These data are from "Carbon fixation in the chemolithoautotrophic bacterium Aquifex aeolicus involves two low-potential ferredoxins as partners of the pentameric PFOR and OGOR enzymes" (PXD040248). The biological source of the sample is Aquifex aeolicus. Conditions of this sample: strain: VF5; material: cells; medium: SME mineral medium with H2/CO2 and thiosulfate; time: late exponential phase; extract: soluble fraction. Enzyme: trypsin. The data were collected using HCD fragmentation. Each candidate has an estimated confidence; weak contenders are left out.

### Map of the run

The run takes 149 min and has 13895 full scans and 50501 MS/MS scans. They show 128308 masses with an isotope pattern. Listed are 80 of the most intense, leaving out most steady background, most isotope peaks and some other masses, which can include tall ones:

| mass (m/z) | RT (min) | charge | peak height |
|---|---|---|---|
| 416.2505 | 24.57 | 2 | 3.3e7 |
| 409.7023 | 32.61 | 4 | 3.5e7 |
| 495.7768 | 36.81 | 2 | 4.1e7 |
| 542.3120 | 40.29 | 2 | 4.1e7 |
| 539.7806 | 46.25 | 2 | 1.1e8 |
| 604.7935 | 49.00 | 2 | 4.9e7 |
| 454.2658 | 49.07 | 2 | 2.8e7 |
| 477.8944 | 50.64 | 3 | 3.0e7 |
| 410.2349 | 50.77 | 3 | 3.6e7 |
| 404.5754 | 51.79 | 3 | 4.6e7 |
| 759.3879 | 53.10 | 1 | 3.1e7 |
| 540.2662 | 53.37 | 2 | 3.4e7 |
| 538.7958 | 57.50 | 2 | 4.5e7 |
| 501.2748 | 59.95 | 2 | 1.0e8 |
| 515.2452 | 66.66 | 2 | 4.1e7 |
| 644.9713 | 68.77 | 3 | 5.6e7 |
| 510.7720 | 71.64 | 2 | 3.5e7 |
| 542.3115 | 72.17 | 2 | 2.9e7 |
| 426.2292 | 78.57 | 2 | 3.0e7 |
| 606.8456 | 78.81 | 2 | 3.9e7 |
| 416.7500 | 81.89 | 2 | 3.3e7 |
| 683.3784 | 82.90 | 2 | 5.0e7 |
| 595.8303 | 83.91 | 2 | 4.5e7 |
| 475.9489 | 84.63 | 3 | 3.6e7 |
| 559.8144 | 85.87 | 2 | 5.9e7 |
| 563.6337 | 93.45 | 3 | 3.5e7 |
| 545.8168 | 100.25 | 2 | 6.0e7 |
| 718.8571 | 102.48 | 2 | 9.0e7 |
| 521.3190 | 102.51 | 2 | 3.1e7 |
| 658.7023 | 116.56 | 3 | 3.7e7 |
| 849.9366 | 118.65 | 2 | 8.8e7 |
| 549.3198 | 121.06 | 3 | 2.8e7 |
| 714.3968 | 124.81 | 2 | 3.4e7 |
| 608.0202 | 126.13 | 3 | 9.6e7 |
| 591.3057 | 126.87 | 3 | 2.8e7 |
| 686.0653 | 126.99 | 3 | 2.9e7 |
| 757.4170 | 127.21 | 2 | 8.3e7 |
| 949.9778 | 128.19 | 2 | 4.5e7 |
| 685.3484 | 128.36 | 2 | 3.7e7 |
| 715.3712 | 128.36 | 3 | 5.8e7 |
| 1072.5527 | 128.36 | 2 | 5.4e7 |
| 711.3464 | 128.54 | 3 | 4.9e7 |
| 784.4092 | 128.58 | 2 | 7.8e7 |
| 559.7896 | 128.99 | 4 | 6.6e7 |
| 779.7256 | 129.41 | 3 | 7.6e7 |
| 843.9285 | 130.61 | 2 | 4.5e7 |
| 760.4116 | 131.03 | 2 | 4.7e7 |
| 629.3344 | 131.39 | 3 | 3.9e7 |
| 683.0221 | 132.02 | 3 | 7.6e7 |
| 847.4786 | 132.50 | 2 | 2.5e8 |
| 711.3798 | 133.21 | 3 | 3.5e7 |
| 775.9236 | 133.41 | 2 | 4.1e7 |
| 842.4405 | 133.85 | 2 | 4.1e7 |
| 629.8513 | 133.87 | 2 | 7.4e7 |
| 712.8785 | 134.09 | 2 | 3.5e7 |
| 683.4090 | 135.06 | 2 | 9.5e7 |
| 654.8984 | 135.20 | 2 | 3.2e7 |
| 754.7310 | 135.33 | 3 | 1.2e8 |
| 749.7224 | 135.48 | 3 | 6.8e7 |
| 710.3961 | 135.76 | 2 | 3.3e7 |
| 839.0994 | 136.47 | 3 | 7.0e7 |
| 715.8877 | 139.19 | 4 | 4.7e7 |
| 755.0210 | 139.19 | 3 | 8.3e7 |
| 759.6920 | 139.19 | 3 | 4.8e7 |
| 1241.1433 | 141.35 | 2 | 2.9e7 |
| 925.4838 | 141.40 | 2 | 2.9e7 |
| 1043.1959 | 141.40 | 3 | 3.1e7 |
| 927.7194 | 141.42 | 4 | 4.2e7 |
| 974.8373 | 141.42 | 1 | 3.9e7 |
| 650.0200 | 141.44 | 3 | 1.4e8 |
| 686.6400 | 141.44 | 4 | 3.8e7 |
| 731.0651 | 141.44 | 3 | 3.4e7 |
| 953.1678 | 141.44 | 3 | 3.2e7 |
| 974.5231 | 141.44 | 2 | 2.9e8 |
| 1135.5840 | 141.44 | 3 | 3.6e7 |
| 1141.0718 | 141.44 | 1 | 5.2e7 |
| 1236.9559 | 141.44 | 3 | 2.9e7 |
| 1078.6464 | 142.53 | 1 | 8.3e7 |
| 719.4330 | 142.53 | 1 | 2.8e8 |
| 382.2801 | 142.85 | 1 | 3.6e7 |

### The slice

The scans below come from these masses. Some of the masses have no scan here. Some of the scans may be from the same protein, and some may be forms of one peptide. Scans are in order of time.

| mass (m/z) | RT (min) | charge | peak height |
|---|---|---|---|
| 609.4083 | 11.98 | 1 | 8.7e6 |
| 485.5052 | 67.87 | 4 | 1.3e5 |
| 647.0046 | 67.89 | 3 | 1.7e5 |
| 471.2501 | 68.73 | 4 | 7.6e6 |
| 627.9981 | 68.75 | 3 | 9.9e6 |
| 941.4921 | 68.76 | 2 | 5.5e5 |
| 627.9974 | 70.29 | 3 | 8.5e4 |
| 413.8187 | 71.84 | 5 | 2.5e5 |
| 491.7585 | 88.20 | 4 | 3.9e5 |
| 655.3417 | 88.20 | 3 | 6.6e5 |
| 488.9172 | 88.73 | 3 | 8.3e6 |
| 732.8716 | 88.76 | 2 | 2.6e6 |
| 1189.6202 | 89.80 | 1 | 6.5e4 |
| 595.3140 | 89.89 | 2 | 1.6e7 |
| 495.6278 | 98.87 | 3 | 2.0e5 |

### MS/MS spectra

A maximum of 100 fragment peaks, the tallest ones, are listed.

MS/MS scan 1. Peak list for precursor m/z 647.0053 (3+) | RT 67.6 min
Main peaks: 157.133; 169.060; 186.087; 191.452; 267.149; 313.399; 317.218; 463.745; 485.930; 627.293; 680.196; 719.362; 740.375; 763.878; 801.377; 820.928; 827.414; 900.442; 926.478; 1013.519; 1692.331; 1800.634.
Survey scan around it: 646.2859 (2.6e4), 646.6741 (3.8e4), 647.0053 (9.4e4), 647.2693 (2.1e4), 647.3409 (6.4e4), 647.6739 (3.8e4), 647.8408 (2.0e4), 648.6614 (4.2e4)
Match: EAVREDTVLVSIGH(cam)SNR 35%; none of these 65%
From: cysteine desulfurase (nifS2, O66947), if the peptide is right
Fragment matches: y5 (627.293); y6 (740.375); y7 (827.414); y8 (926.478); y8++ (463.745); b7 (801.377); b8 (900.442); b9 (1013.519)

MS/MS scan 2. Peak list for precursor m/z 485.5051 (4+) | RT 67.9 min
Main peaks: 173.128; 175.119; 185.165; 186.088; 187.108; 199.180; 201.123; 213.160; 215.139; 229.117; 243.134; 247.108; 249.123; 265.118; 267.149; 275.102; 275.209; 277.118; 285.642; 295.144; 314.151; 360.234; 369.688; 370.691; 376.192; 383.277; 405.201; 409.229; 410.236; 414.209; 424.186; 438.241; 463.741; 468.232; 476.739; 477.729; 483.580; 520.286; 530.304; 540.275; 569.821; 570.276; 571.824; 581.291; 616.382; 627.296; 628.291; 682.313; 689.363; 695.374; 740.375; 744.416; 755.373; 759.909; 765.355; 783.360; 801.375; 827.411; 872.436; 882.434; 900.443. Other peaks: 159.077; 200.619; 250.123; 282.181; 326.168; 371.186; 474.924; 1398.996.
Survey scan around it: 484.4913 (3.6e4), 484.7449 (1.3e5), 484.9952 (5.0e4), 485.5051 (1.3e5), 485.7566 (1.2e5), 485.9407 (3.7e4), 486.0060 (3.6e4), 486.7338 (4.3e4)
Match: EAVREDTVLVSIGH(cam)SNR 90%
From: cysteine desulfurase (nifS2, O66947)
Fragment matches: y1 (175.119); y3 (376.192); y4 (570.276); y4++ (285.642); y5 (627.296); y5++ (314.151); y6 (740.375); y6++ (370.691); y7 (827.411); y7++ (414.209); y8++ (463.741); y9++ (520.286); y10++ (569.821); b7 (801.375); b8 (900.443); y7-H2O++ (405.201); b4-H2O (438.241); b6-H2O (682.313); b7-H2O (783.360); b8-H2O (882.434); TV-CO internal (173.128); VL-CO internal (185.165); VS internal (187.108); TV internal (201.123); VL internal (213.160)

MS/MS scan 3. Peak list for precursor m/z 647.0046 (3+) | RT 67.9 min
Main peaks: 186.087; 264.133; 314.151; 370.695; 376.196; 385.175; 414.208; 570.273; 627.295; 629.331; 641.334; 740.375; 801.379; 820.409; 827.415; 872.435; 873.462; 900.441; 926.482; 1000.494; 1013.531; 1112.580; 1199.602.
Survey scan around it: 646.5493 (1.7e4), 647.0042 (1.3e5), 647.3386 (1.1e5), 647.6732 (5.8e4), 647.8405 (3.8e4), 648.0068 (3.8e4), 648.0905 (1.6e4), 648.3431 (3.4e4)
Same neutral mass as scan 2, at another charge and at about the same time. The peaks in common include scan 2's y3, y4, y5, y5++, y6, y6++, y7 and y7++.
Match: EAVREDTVLVSIGH(cam)SNR 90%
From: cysteine desulfurase (nifS2, O66947)
Fragment matches: y3 (376.196); y4 (570.273); y5 (627.295); y5++ (314.151); y6 (740.375); y6++ (370.695); y7 (827.415); y7++ (414.208); y8 (926.482); b7 (801.379); b8 (900.441); b9 (1013.531); b10 (1112.580); p-NH3+++ (641.334)

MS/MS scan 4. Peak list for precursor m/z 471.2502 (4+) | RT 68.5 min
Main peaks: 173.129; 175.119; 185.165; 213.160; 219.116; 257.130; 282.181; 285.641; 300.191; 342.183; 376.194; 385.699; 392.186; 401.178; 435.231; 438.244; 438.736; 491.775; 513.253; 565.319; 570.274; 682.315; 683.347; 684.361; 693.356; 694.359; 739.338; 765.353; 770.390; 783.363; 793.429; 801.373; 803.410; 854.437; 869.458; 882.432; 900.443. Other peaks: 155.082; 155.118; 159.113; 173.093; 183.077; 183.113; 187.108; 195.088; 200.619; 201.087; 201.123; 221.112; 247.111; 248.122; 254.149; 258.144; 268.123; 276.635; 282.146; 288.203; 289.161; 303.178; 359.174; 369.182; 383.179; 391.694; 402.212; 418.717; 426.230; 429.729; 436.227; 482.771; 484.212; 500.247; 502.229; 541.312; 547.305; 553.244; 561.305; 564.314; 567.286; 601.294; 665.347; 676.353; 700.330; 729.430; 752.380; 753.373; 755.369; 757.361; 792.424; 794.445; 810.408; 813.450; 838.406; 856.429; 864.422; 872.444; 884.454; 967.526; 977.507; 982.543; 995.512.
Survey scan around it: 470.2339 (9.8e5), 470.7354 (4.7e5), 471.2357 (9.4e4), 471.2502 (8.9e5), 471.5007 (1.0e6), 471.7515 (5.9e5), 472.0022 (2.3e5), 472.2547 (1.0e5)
Against scan 2, the neutral mass is about 57.02 Da lighter. Shared peaks include that scan's b7, b8, y1 and y3. Shifted by that mass, divided by the ion's charge: scan 2's y4 to 513.253, y4++ to 257.130, y5 to 570.274, y5++ to 285.641, y6++ to 342.183.
Match: EAVREDTVLVSIGHSNR 99%
From: cysteine desulfurase (nifS2, O66947)
Fragment matches: y1 (175.119); y2 (289.161); y3 (376.194); y4 (513.253); y4++ (257.130); y5 (570.274); y5++ (285.641); y6++ (342.183); y7 (770.390); y7++ (385.699); y8 (869.458); y8++ (435.231); y9 (982.543); y9++ (491.775); y10++ (541.312); y15+++ (561.305); b2 (201.087); b6 (700.330); b7 (801.373); b8 (900.443); b16++ (854.437); y4-H2O++ (248.122); y5-NH3 (553.244); y5-H2O++ (276.635); y6-H2O (665.347); y7-H2O (752.380); y8-H2O++ (426.230); y9-H2O++ (482.771); b2-H2O (183.077); b3-H2O (282.146); b4-H2O (438.244); b5-H2O (567.286); b6-H2O (682.315); b7-H2O (783.363); b7-H2O++ (392.186); b8-H2O (882.432); b9-H2O (995.512); a2 (173.093); a8 (872.444); VS-CO internal (159.113); TV-CO internal (173.129); TV-H2O internal (183.113); VL-CO internal (185.165); VS internal (187.108); GH internal (195.088); TV internal (201.123); VL internal (213.160); SIG internal (258.144); LVS-H2O internal (282.181); LVS internal (300.191); RED internal (401.178); VRED internal (500.247); REDT internal (502.229)
Likely also present: M(ox)VEEFIR [z=2] - b2 (247.111); y2 (288.203); y4 (564.314); y5 (693.356); b6 (765.353); y6 (792.424)

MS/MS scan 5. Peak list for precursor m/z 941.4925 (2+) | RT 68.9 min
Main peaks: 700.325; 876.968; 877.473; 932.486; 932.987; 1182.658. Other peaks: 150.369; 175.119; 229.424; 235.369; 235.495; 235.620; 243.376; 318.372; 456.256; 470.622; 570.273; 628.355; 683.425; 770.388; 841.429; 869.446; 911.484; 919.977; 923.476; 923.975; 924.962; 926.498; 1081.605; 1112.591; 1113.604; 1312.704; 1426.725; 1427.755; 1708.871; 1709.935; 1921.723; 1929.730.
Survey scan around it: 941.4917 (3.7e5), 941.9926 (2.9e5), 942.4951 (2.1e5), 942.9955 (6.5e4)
Same neutral mass as scan 4, in a different charge state and at about the same time. Recurring here: that scan's b6, y1, y5 and y7.
Match: EAVREDTVLVSIGHSNR 99%
From: cysteine desulfurase (nifS2, O66947)
Fragment matches: y1 (175.119); y5 (570.273); y7 (770.388); y10 (1081.605); y11 (1182.658); y13 (1426.725); y16++ (876.968); b4 (456.256); b6 (700.325); b10 (1112.591); b12 (1312.704); p-H2O++ (932.486); y16++ isotope (877.473); p-H2O++ isotope (932.987); b10 isotope (1113.604)

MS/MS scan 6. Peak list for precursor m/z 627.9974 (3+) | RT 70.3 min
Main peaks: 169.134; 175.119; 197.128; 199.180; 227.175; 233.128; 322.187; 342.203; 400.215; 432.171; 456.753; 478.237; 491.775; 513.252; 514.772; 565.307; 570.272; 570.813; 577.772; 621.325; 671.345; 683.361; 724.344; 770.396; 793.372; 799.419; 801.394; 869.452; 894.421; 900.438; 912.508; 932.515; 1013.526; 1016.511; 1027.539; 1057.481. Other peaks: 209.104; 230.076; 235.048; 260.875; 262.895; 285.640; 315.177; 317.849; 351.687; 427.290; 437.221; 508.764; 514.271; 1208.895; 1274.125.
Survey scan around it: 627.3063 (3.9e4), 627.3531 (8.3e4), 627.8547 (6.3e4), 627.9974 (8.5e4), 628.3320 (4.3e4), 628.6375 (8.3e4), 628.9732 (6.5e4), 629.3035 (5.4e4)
Same neutral mass as scan 5, in a different charge state. Shared peaks include scan 5's y1, y5 and y7.
Match: EAVREDTVLVSIGHSNR 90%
From: cysteine desulfurase (nifS2, O66947)
Fragment matches: y1 (175.119); y4 (513.252); y5 (570.272); y5++ (285.640); y6 (683.361); y7 (770.396); y8 (869.452); y9++ (491.775); b8 (900.438); b9 (1013.526)
Likely also present: VPYTGDPETFK [z=2] - b2 (197.128); y5 (621.325); y7 (793.372); y8 (894.421); y9 (1057.481)

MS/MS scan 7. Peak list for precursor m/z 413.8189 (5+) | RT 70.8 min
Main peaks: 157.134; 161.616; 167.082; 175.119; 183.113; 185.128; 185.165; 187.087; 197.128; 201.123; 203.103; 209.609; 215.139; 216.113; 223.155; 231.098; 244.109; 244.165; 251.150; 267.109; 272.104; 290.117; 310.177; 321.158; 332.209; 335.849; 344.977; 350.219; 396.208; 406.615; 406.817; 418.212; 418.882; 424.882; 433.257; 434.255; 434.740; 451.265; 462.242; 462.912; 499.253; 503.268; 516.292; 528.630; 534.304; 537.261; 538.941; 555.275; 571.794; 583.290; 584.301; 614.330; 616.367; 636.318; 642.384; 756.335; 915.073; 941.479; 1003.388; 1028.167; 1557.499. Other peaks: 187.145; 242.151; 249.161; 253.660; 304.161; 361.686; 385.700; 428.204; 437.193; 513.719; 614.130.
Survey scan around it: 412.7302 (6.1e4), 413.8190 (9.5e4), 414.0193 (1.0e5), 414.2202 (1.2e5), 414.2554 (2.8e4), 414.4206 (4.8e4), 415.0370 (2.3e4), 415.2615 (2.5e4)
Match: HIVTTEIEHHSILHPC(pam)K 75%; none of these 25%
From: cysteine desulfurase (nifS2, O66947), if the peptide is right
Fragment matches: y2 (321.158); y3 (418.212); y3++ (209.609); y4 (555.275); y7++ (434.740); y8++ (503.268); y8+++ (335.849); y9++ (571.794); y10++ (636.318); y13+++ (538.941); b2 (251.150); b3 (350.219); b4 (451.265); b8++ (462.242); y4-H2O (537.261); b3-H2O (332.209); b4-H2O (433.257); b5-H2O (534.304); a2 (223.155)

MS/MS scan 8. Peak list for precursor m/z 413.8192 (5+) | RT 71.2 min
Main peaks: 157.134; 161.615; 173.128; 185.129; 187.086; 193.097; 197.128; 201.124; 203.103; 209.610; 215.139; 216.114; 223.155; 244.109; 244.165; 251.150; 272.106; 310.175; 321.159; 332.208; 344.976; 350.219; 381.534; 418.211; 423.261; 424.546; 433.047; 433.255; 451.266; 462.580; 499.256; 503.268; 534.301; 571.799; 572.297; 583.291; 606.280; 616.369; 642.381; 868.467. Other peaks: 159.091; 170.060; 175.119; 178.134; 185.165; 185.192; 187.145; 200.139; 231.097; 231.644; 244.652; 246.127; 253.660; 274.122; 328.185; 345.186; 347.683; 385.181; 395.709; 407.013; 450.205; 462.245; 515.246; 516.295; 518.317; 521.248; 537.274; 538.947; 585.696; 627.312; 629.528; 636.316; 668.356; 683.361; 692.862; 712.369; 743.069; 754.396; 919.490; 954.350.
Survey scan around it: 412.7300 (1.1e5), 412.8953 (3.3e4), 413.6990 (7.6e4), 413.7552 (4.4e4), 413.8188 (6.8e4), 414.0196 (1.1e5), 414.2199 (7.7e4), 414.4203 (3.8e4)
Match: HIVTTEIEHHSILHPC(pam)K 75%; none of these 25%
From: cysteine desulfurase (nifS2, O66947), if the peptide is right
Fragment matches: y2 (321.159); y3 (418.211); y3++ (209.610); y5 (668.356); y7 (868.467); y8++ (503.268); y9++ (571.799); y9+++ (381.534); y10++ (636.316); y10+++ (424.546); y11++ (692.862); b2 (251.150); b3 (350.219); b4 (451.266); b8++ (462.245); y10-H2O++ (627.312); b3-H2O (332.208); b4-H2O (433.255); b5-H2O (534.301); a2 (223.155)

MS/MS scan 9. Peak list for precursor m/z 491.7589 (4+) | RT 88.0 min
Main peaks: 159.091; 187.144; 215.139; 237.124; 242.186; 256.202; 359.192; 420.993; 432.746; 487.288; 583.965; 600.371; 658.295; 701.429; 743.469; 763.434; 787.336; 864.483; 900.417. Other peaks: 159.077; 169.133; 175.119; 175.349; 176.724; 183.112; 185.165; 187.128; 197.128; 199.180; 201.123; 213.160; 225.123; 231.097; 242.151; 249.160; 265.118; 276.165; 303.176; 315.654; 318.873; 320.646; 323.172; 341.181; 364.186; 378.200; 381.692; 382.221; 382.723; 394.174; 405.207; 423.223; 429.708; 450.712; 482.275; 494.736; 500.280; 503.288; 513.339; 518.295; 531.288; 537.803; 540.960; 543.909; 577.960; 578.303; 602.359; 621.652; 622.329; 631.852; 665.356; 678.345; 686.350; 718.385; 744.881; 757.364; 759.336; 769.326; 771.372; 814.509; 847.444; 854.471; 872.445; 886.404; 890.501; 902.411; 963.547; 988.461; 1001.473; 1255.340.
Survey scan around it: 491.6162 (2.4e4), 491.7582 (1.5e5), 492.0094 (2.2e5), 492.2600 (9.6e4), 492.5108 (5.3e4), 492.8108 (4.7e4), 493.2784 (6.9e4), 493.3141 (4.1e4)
Match: TLEREGWEVTYLKPDK 99%
From: cysteine desulfurase (nifS2, O66947)
Fragment matches: y3 (359.192); y4 (487.288); y5 (600.371); y6 (763.434); y6++ (382.221); y7 (864.483); y7++ (432.746); y8 (963.547); y8++ (482.275); y14+++ (583.965); y15+++ (621.652); b2 (215.139); b4 (500.280); b6 (686.350); b8 (1001.473); y3-H2O (341.181); b2-H2O (197.128); a2 (187.144); VT-H2O internal (183.112); VT internal (201.123); TY-CO internal (237.124); LK internal (242.186); TY internal (265.118); VTY internal (364.186); TYL internal (378.200); Imm-W (159.091)

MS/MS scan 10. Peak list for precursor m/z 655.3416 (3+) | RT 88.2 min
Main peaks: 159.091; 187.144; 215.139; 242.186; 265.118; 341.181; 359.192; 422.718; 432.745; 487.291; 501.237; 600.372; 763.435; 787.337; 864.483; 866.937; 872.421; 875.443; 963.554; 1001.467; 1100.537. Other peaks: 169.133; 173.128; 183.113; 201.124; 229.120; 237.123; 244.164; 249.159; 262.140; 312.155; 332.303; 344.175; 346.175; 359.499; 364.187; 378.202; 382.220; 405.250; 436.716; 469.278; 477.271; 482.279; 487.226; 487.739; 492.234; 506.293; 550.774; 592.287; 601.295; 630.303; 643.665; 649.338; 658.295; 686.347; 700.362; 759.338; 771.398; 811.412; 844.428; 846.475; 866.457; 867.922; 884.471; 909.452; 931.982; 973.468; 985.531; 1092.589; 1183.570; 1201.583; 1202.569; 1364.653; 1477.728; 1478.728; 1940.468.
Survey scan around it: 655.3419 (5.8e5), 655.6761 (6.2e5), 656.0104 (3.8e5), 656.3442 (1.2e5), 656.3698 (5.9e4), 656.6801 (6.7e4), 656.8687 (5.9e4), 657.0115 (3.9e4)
The same neutral mass as scan 9, at another charge and at about the same time. Recurring here: that scan's y4, y5, y6, y6++, y7, y7++, y8 and y8++.
Match: TLEREGWEVTYLKPDK 99%
From: cysteine desulfurase (nifS2, O66947)
Fragment matches: y2 (262.140); y3 (359.192); y4 (487.291); y5 (600.372); y6 (763.435); y6++ (382.220); y7 (864.483); y7++ (432.745); y8 (963.554); y8++ (482.279); y9 (1092.589); y14++ (875.443); y15++ (931.982); b2 (215.139); b6 (686.347); b7 (872.421); b7++ (436.716); b8 (1001.467); b8++ (501.237); b9 (1100.537); b9++ (550.774); b10 (1201.583); b10++ (601.295); b11 (1364.653); b12 (1477.728); b15++ (909.452); y3-H2O (341.181); y4-H2O (469.278); y7-H2O (846.475); y14-NH3++ (866.937); b8-H2O++ (492.234); b10-H2O (1183.570); b10-H2O++ (592.287); a2 (187.144); a7 (844.428); a8 (973.468); p-H2O+++ (649.338); VT-CO internal (173.128); VT-H2O internal (183.113); VT internal (201.124); EV internal (229.120); TY-CO internal (237.123); LK internal (242.186); TY internal (265.118); VTY-H2O internal (346.175); VTY internal (364.187); TYL internal (378.202); YLK internal (405.250); VTYL internal (477.271); Imm-W (159.091); b12 isotope (1478.728)

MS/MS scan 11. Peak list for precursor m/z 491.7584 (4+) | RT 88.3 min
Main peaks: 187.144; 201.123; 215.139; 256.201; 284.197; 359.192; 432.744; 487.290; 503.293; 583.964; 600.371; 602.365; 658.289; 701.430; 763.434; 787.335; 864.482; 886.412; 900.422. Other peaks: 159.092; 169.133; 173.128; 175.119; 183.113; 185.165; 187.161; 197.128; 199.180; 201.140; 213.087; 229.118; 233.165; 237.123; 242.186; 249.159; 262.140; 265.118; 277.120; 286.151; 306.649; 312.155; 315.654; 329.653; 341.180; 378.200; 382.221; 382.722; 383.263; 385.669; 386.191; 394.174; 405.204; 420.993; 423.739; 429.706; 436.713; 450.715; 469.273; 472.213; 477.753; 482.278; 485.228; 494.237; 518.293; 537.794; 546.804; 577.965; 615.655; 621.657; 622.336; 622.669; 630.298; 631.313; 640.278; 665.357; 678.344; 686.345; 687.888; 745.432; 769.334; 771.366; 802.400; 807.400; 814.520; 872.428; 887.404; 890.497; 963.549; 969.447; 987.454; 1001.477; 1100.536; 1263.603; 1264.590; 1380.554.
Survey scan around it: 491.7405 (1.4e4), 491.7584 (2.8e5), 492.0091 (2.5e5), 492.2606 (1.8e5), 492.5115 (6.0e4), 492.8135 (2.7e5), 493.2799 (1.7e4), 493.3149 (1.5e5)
Same neutral mass as scan 10, at another charge and at about the same time. The peaks in common include that scan's y4, y5, y6, y6++, y7, y7++, y8 and y8++.
Match: TLEREGWEVTYLKPDK 99%
From: cysteine desulfurase (nifS2, O66947)
Fragment matches: y2 (262.140); y3 (359.192); y4 (487.290); y5 (600.371); y6 (763.434); y6++ (382.221); y7 (864.482); y7++ (432.744); y8 (963.549); y8++ (482.278); y9++ (546.804); y14+++ (583.964); y15+++ (621.657); b2 (215.139); b6 (686.345); b7 (872.428); b7++ (436.713); b8 (1001.477); b9 (1100.536); y3-H2O (341.180); y4-H2O (469.273); y7-H2O++ (423.739); y9-H2O++ (537.794); b2-H2O (197.128); b5-NH3++ (306.649); a2 (187.144); VT-CO internal (173.128); VT-H2O internal (183.113); VT internal (201.123); PD internal (213.087); EV internal (229.118); TY-CO internal (237.123); LK internal (242.186); TY internal (265.118); ER internal (286.151); TYL internal (378.200); EREG internal (472.213); Imm-W (159.092)

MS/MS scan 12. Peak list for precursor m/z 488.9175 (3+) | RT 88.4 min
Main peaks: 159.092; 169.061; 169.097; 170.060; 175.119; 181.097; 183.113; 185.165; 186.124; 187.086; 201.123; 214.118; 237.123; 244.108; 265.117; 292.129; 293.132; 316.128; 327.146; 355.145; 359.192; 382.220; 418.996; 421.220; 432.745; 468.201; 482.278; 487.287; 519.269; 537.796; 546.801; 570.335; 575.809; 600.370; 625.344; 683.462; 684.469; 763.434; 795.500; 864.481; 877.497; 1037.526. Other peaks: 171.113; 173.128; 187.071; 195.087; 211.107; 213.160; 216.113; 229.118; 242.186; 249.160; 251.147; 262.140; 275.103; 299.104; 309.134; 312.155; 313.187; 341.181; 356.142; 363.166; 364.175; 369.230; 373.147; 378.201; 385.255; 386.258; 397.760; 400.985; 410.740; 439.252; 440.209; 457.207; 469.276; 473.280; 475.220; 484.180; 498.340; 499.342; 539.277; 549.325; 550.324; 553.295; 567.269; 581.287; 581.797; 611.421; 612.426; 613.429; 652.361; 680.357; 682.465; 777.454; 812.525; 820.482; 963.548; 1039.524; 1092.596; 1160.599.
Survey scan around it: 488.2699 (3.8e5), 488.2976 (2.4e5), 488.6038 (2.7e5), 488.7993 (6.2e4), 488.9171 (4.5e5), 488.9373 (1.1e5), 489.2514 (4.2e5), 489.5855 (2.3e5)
Compared with scan 10, the neutral mass is about 499.27 Da lighter. Shared peaks include scan 10's y5, y6, y6++, y7, y7++, y8, y8++ and y9. Moved by the same mass: scan 10's b6 to 187.071 (b2 here), b7 to 373.147 (b3 here).
Match: EGWEVTYLKPDK 99%
From: cysteine desulfurase (nifS2, O66947)
Fragment matches: y2 (262.140); y3 (359.192); y4 (487.287); y5 (600.370); y6 (763.434); y6++ (382.220); y7 (864.481); y7++ (432.745); y8 (963.548); y8++ (482.278); y9 (1092.596); y9++ (546.801); b2 (187.071); b3 (373.147); y3-H2O (341.181); y4-H2O (469.276); y9-H2O++ (537.796); b2-H2O (169.061); b4-H2O (484.180); TYL internal (378.201); Imm-W (159.092)
Likely also present: NVVLC(cam)GHLPNLAR [z=3] - y1 (175.119); b2 (214.118); b3 (313.187); y4 (473.280); y5 (570.335); y7 (820.482); y8 (877.497); y9 (1037.526)

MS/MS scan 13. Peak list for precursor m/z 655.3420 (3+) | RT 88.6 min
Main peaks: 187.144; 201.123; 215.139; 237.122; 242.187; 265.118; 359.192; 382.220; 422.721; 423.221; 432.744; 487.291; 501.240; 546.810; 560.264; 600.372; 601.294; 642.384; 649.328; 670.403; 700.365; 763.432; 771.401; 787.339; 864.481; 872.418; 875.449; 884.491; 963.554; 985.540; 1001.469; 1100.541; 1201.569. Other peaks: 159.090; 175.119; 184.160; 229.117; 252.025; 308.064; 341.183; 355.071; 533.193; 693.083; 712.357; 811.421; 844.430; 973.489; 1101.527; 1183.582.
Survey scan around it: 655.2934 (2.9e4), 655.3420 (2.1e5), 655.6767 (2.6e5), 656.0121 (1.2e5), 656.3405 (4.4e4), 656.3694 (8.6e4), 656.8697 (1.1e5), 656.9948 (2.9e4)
Same neutral mass as scan 11, in a different charge state and at about the same time. Recurring here: scan 11's y3, y4, y5, y6, y6++, y7, y7++ and y8.
Match: TLEREGWEVTYLKPDK 99%
From: cysteine desulfurase (nifS2, O66947)
Fragment matches: y3 (359.192); y4 (487.291); y5 (600.372); y6 (763.432); y6++ (382.220); y7 (864.481); y7++ (432.744); y8 (963.554); y14++ (875.449); b2 (215.139); b7 (872.418); b8 (1001.469); b8++ (501.240); b9 (1100.541); b10 (1201.569); b10++ (601.294); y3-H2O (341.183); b10-H2O (1183.582); a2 (187.144); a7 (844.430); p-H2O+++ (649.328); VT internal (201.123); EV internal (229.117); TY-CO internal (237.122); LK internal (242.187); TY internal (265.118); Imm-W (159.090)

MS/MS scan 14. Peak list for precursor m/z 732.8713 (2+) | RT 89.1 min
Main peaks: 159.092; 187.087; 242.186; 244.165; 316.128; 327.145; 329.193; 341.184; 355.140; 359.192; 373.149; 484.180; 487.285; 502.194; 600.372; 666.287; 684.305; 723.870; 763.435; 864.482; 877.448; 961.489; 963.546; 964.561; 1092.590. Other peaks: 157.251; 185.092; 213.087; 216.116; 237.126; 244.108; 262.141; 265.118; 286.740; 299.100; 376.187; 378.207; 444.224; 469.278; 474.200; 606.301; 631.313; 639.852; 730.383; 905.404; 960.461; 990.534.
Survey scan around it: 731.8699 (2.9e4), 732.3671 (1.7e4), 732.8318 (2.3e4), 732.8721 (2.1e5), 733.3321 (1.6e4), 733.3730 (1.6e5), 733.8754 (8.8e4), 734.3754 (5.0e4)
Same neutral mass as scan 12, at another charge. The peaks in common include that scan's y2, y3, y4, y5, y6, y7, y8 and y9.
Match: EGWEVTYLKPDK 99%
From: cysteine desulfurase (nifS2, O66947)
Fragment matches: y2 (262.141); y3 (359.192); y4 (487.285); y5 (600.372); y6 (763.435); y7 (864.482); y8 (963.546); y9 (1092.590); b3 (373.149); b4 (502.194); y3-H2O (341.184); y4-H2O (469.278); b3-H2O (355.140); b4-H2O (484.180); b6-H2O (684.305); b8-H2O (960.461); a4 (474.200); p-H2O++ (723.870); PD-CO internal (185.092); PD internal (213.087); LK internal (242.186); GW internal (244.108); TY internal (265.118); WE internal (316.128); Imm-W (159.092)

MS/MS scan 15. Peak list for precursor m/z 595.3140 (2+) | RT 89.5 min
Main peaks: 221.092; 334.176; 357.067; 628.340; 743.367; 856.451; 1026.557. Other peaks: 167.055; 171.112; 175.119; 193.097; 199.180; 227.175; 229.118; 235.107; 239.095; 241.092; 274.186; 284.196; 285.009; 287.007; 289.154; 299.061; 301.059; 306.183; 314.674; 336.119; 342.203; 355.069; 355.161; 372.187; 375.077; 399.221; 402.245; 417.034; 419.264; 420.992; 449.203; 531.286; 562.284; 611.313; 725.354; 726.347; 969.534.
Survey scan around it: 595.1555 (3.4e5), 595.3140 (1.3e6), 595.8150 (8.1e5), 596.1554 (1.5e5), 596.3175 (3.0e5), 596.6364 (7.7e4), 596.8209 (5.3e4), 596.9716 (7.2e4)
Match: YGLIDPEQVR 99%
From: cysteine desulfurase (nifS2, O66947)
Fragment matches: y1 (175.119); y2 (274.186); y3 (402.245); y4 (531.286); y5 (628.340); y5++ (314.674); y6 (743.367); y6++ (372.187); y7 (856.451); y8 (969.534); y9 (1026.557); b2 (221.092); b3 (334.176); b5 (562.284); y5-NH3 (611.313); y6-H2O (725.354); y6-NH3 (726.347); a2 (193.097); a3 (306.183); GL internal (171.112); LI-CO internal (199.180); LI internal (227.175); ID internal (229.118); GLI internal (284.196); LID internal (342.203); PEQ internal (355.161); GLID internal (399.221)

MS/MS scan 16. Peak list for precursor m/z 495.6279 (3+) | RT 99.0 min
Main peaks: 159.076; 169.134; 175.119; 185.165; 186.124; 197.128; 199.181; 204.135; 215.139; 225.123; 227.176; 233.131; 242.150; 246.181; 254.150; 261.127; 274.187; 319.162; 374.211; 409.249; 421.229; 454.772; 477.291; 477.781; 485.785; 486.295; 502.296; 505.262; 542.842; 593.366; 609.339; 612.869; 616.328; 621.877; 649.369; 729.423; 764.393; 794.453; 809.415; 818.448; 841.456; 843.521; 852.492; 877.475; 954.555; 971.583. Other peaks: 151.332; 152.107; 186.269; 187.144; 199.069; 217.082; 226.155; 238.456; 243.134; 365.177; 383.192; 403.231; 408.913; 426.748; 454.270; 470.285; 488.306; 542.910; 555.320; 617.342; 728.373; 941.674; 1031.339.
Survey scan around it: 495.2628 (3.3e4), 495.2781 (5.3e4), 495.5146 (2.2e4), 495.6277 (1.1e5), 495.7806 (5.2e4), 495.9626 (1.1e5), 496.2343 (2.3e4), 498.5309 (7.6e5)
Match: EIGTIQNIKELVK 99%
From: cysteine desulfurase (nifS2, O66947)
Fragment matches: y2 (246.181); y4 (488.306); y7 (843.521); y8 (971.583); y8++ (486.295); y9++ (542.842); y10++ (593.366); y11++ (621.877); b2 (243.134); y8-NH3 (954.555); y8-H2O++ (477.291); y8-NH3++ (477.781); y11-H2O++ (612.869); b2-H2O (225.123); b4-H2O (383.192); a2 (215.139)
Likely also present: LIDFVVER [z=2] - y1 (175.119); b2 (227.176); y3 (403.231); y4 (502.296); y5 (649.369); y6 (764.393); y7 (877.475)

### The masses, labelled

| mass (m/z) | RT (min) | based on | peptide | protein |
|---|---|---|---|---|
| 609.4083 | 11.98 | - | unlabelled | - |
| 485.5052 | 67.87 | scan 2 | EAVREDTVLVSIGH(cam)SNR | nifS2 |
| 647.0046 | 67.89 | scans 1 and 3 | EAVREDTVLVSIGH(cam)SNR | nifS2 |
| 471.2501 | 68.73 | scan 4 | EAVREDTVLVSIGHSNR | nifS2 |
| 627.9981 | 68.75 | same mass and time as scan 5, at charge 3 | EAVREDTVLVSIGHSNR | nifS2 |
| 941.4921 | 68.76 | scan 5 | EAVREDTVLVSIGHSNR | nifS2 |
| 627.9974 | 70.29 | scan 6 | EAVREDTVLVSIGHSNR | nifS2 |
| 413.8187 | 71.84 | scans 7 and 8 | HIVTTEIEHHSILHPC(pam)K (uncertain) | nifS2, if the peptide is right |
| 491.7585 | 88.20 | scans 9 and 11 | TLEREGWEVTYLKPDK | nifS2 |
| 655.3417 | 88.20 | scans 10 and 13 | TLEREGWEVTYLKPDK | nifS2 |
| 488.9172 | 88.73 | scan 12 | EGWEVTYLKPDK | nifS2 |
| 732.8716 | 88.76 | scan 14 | EGWEVTYLKPDK | nifS2 |
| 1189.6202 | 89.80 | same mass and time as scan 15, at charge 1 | YGLIDPEQVR | nifS2 |
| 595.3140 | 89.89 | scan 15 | YGLIDPEQVR | nifS2 |
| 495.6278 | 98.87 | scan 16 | EIGTIQNIKELVK | nifS2 |

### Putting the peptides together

- Scans 2, 3, 4, 5, 6, 9, 10, 11, 12, 13, 14, 15 and 16: 5 peptides of cysteine desulfurase (nifS2, O66947). These scans cover residues 117-172 of its 406 residues. Scans 1, 7 and 8 may belong here too.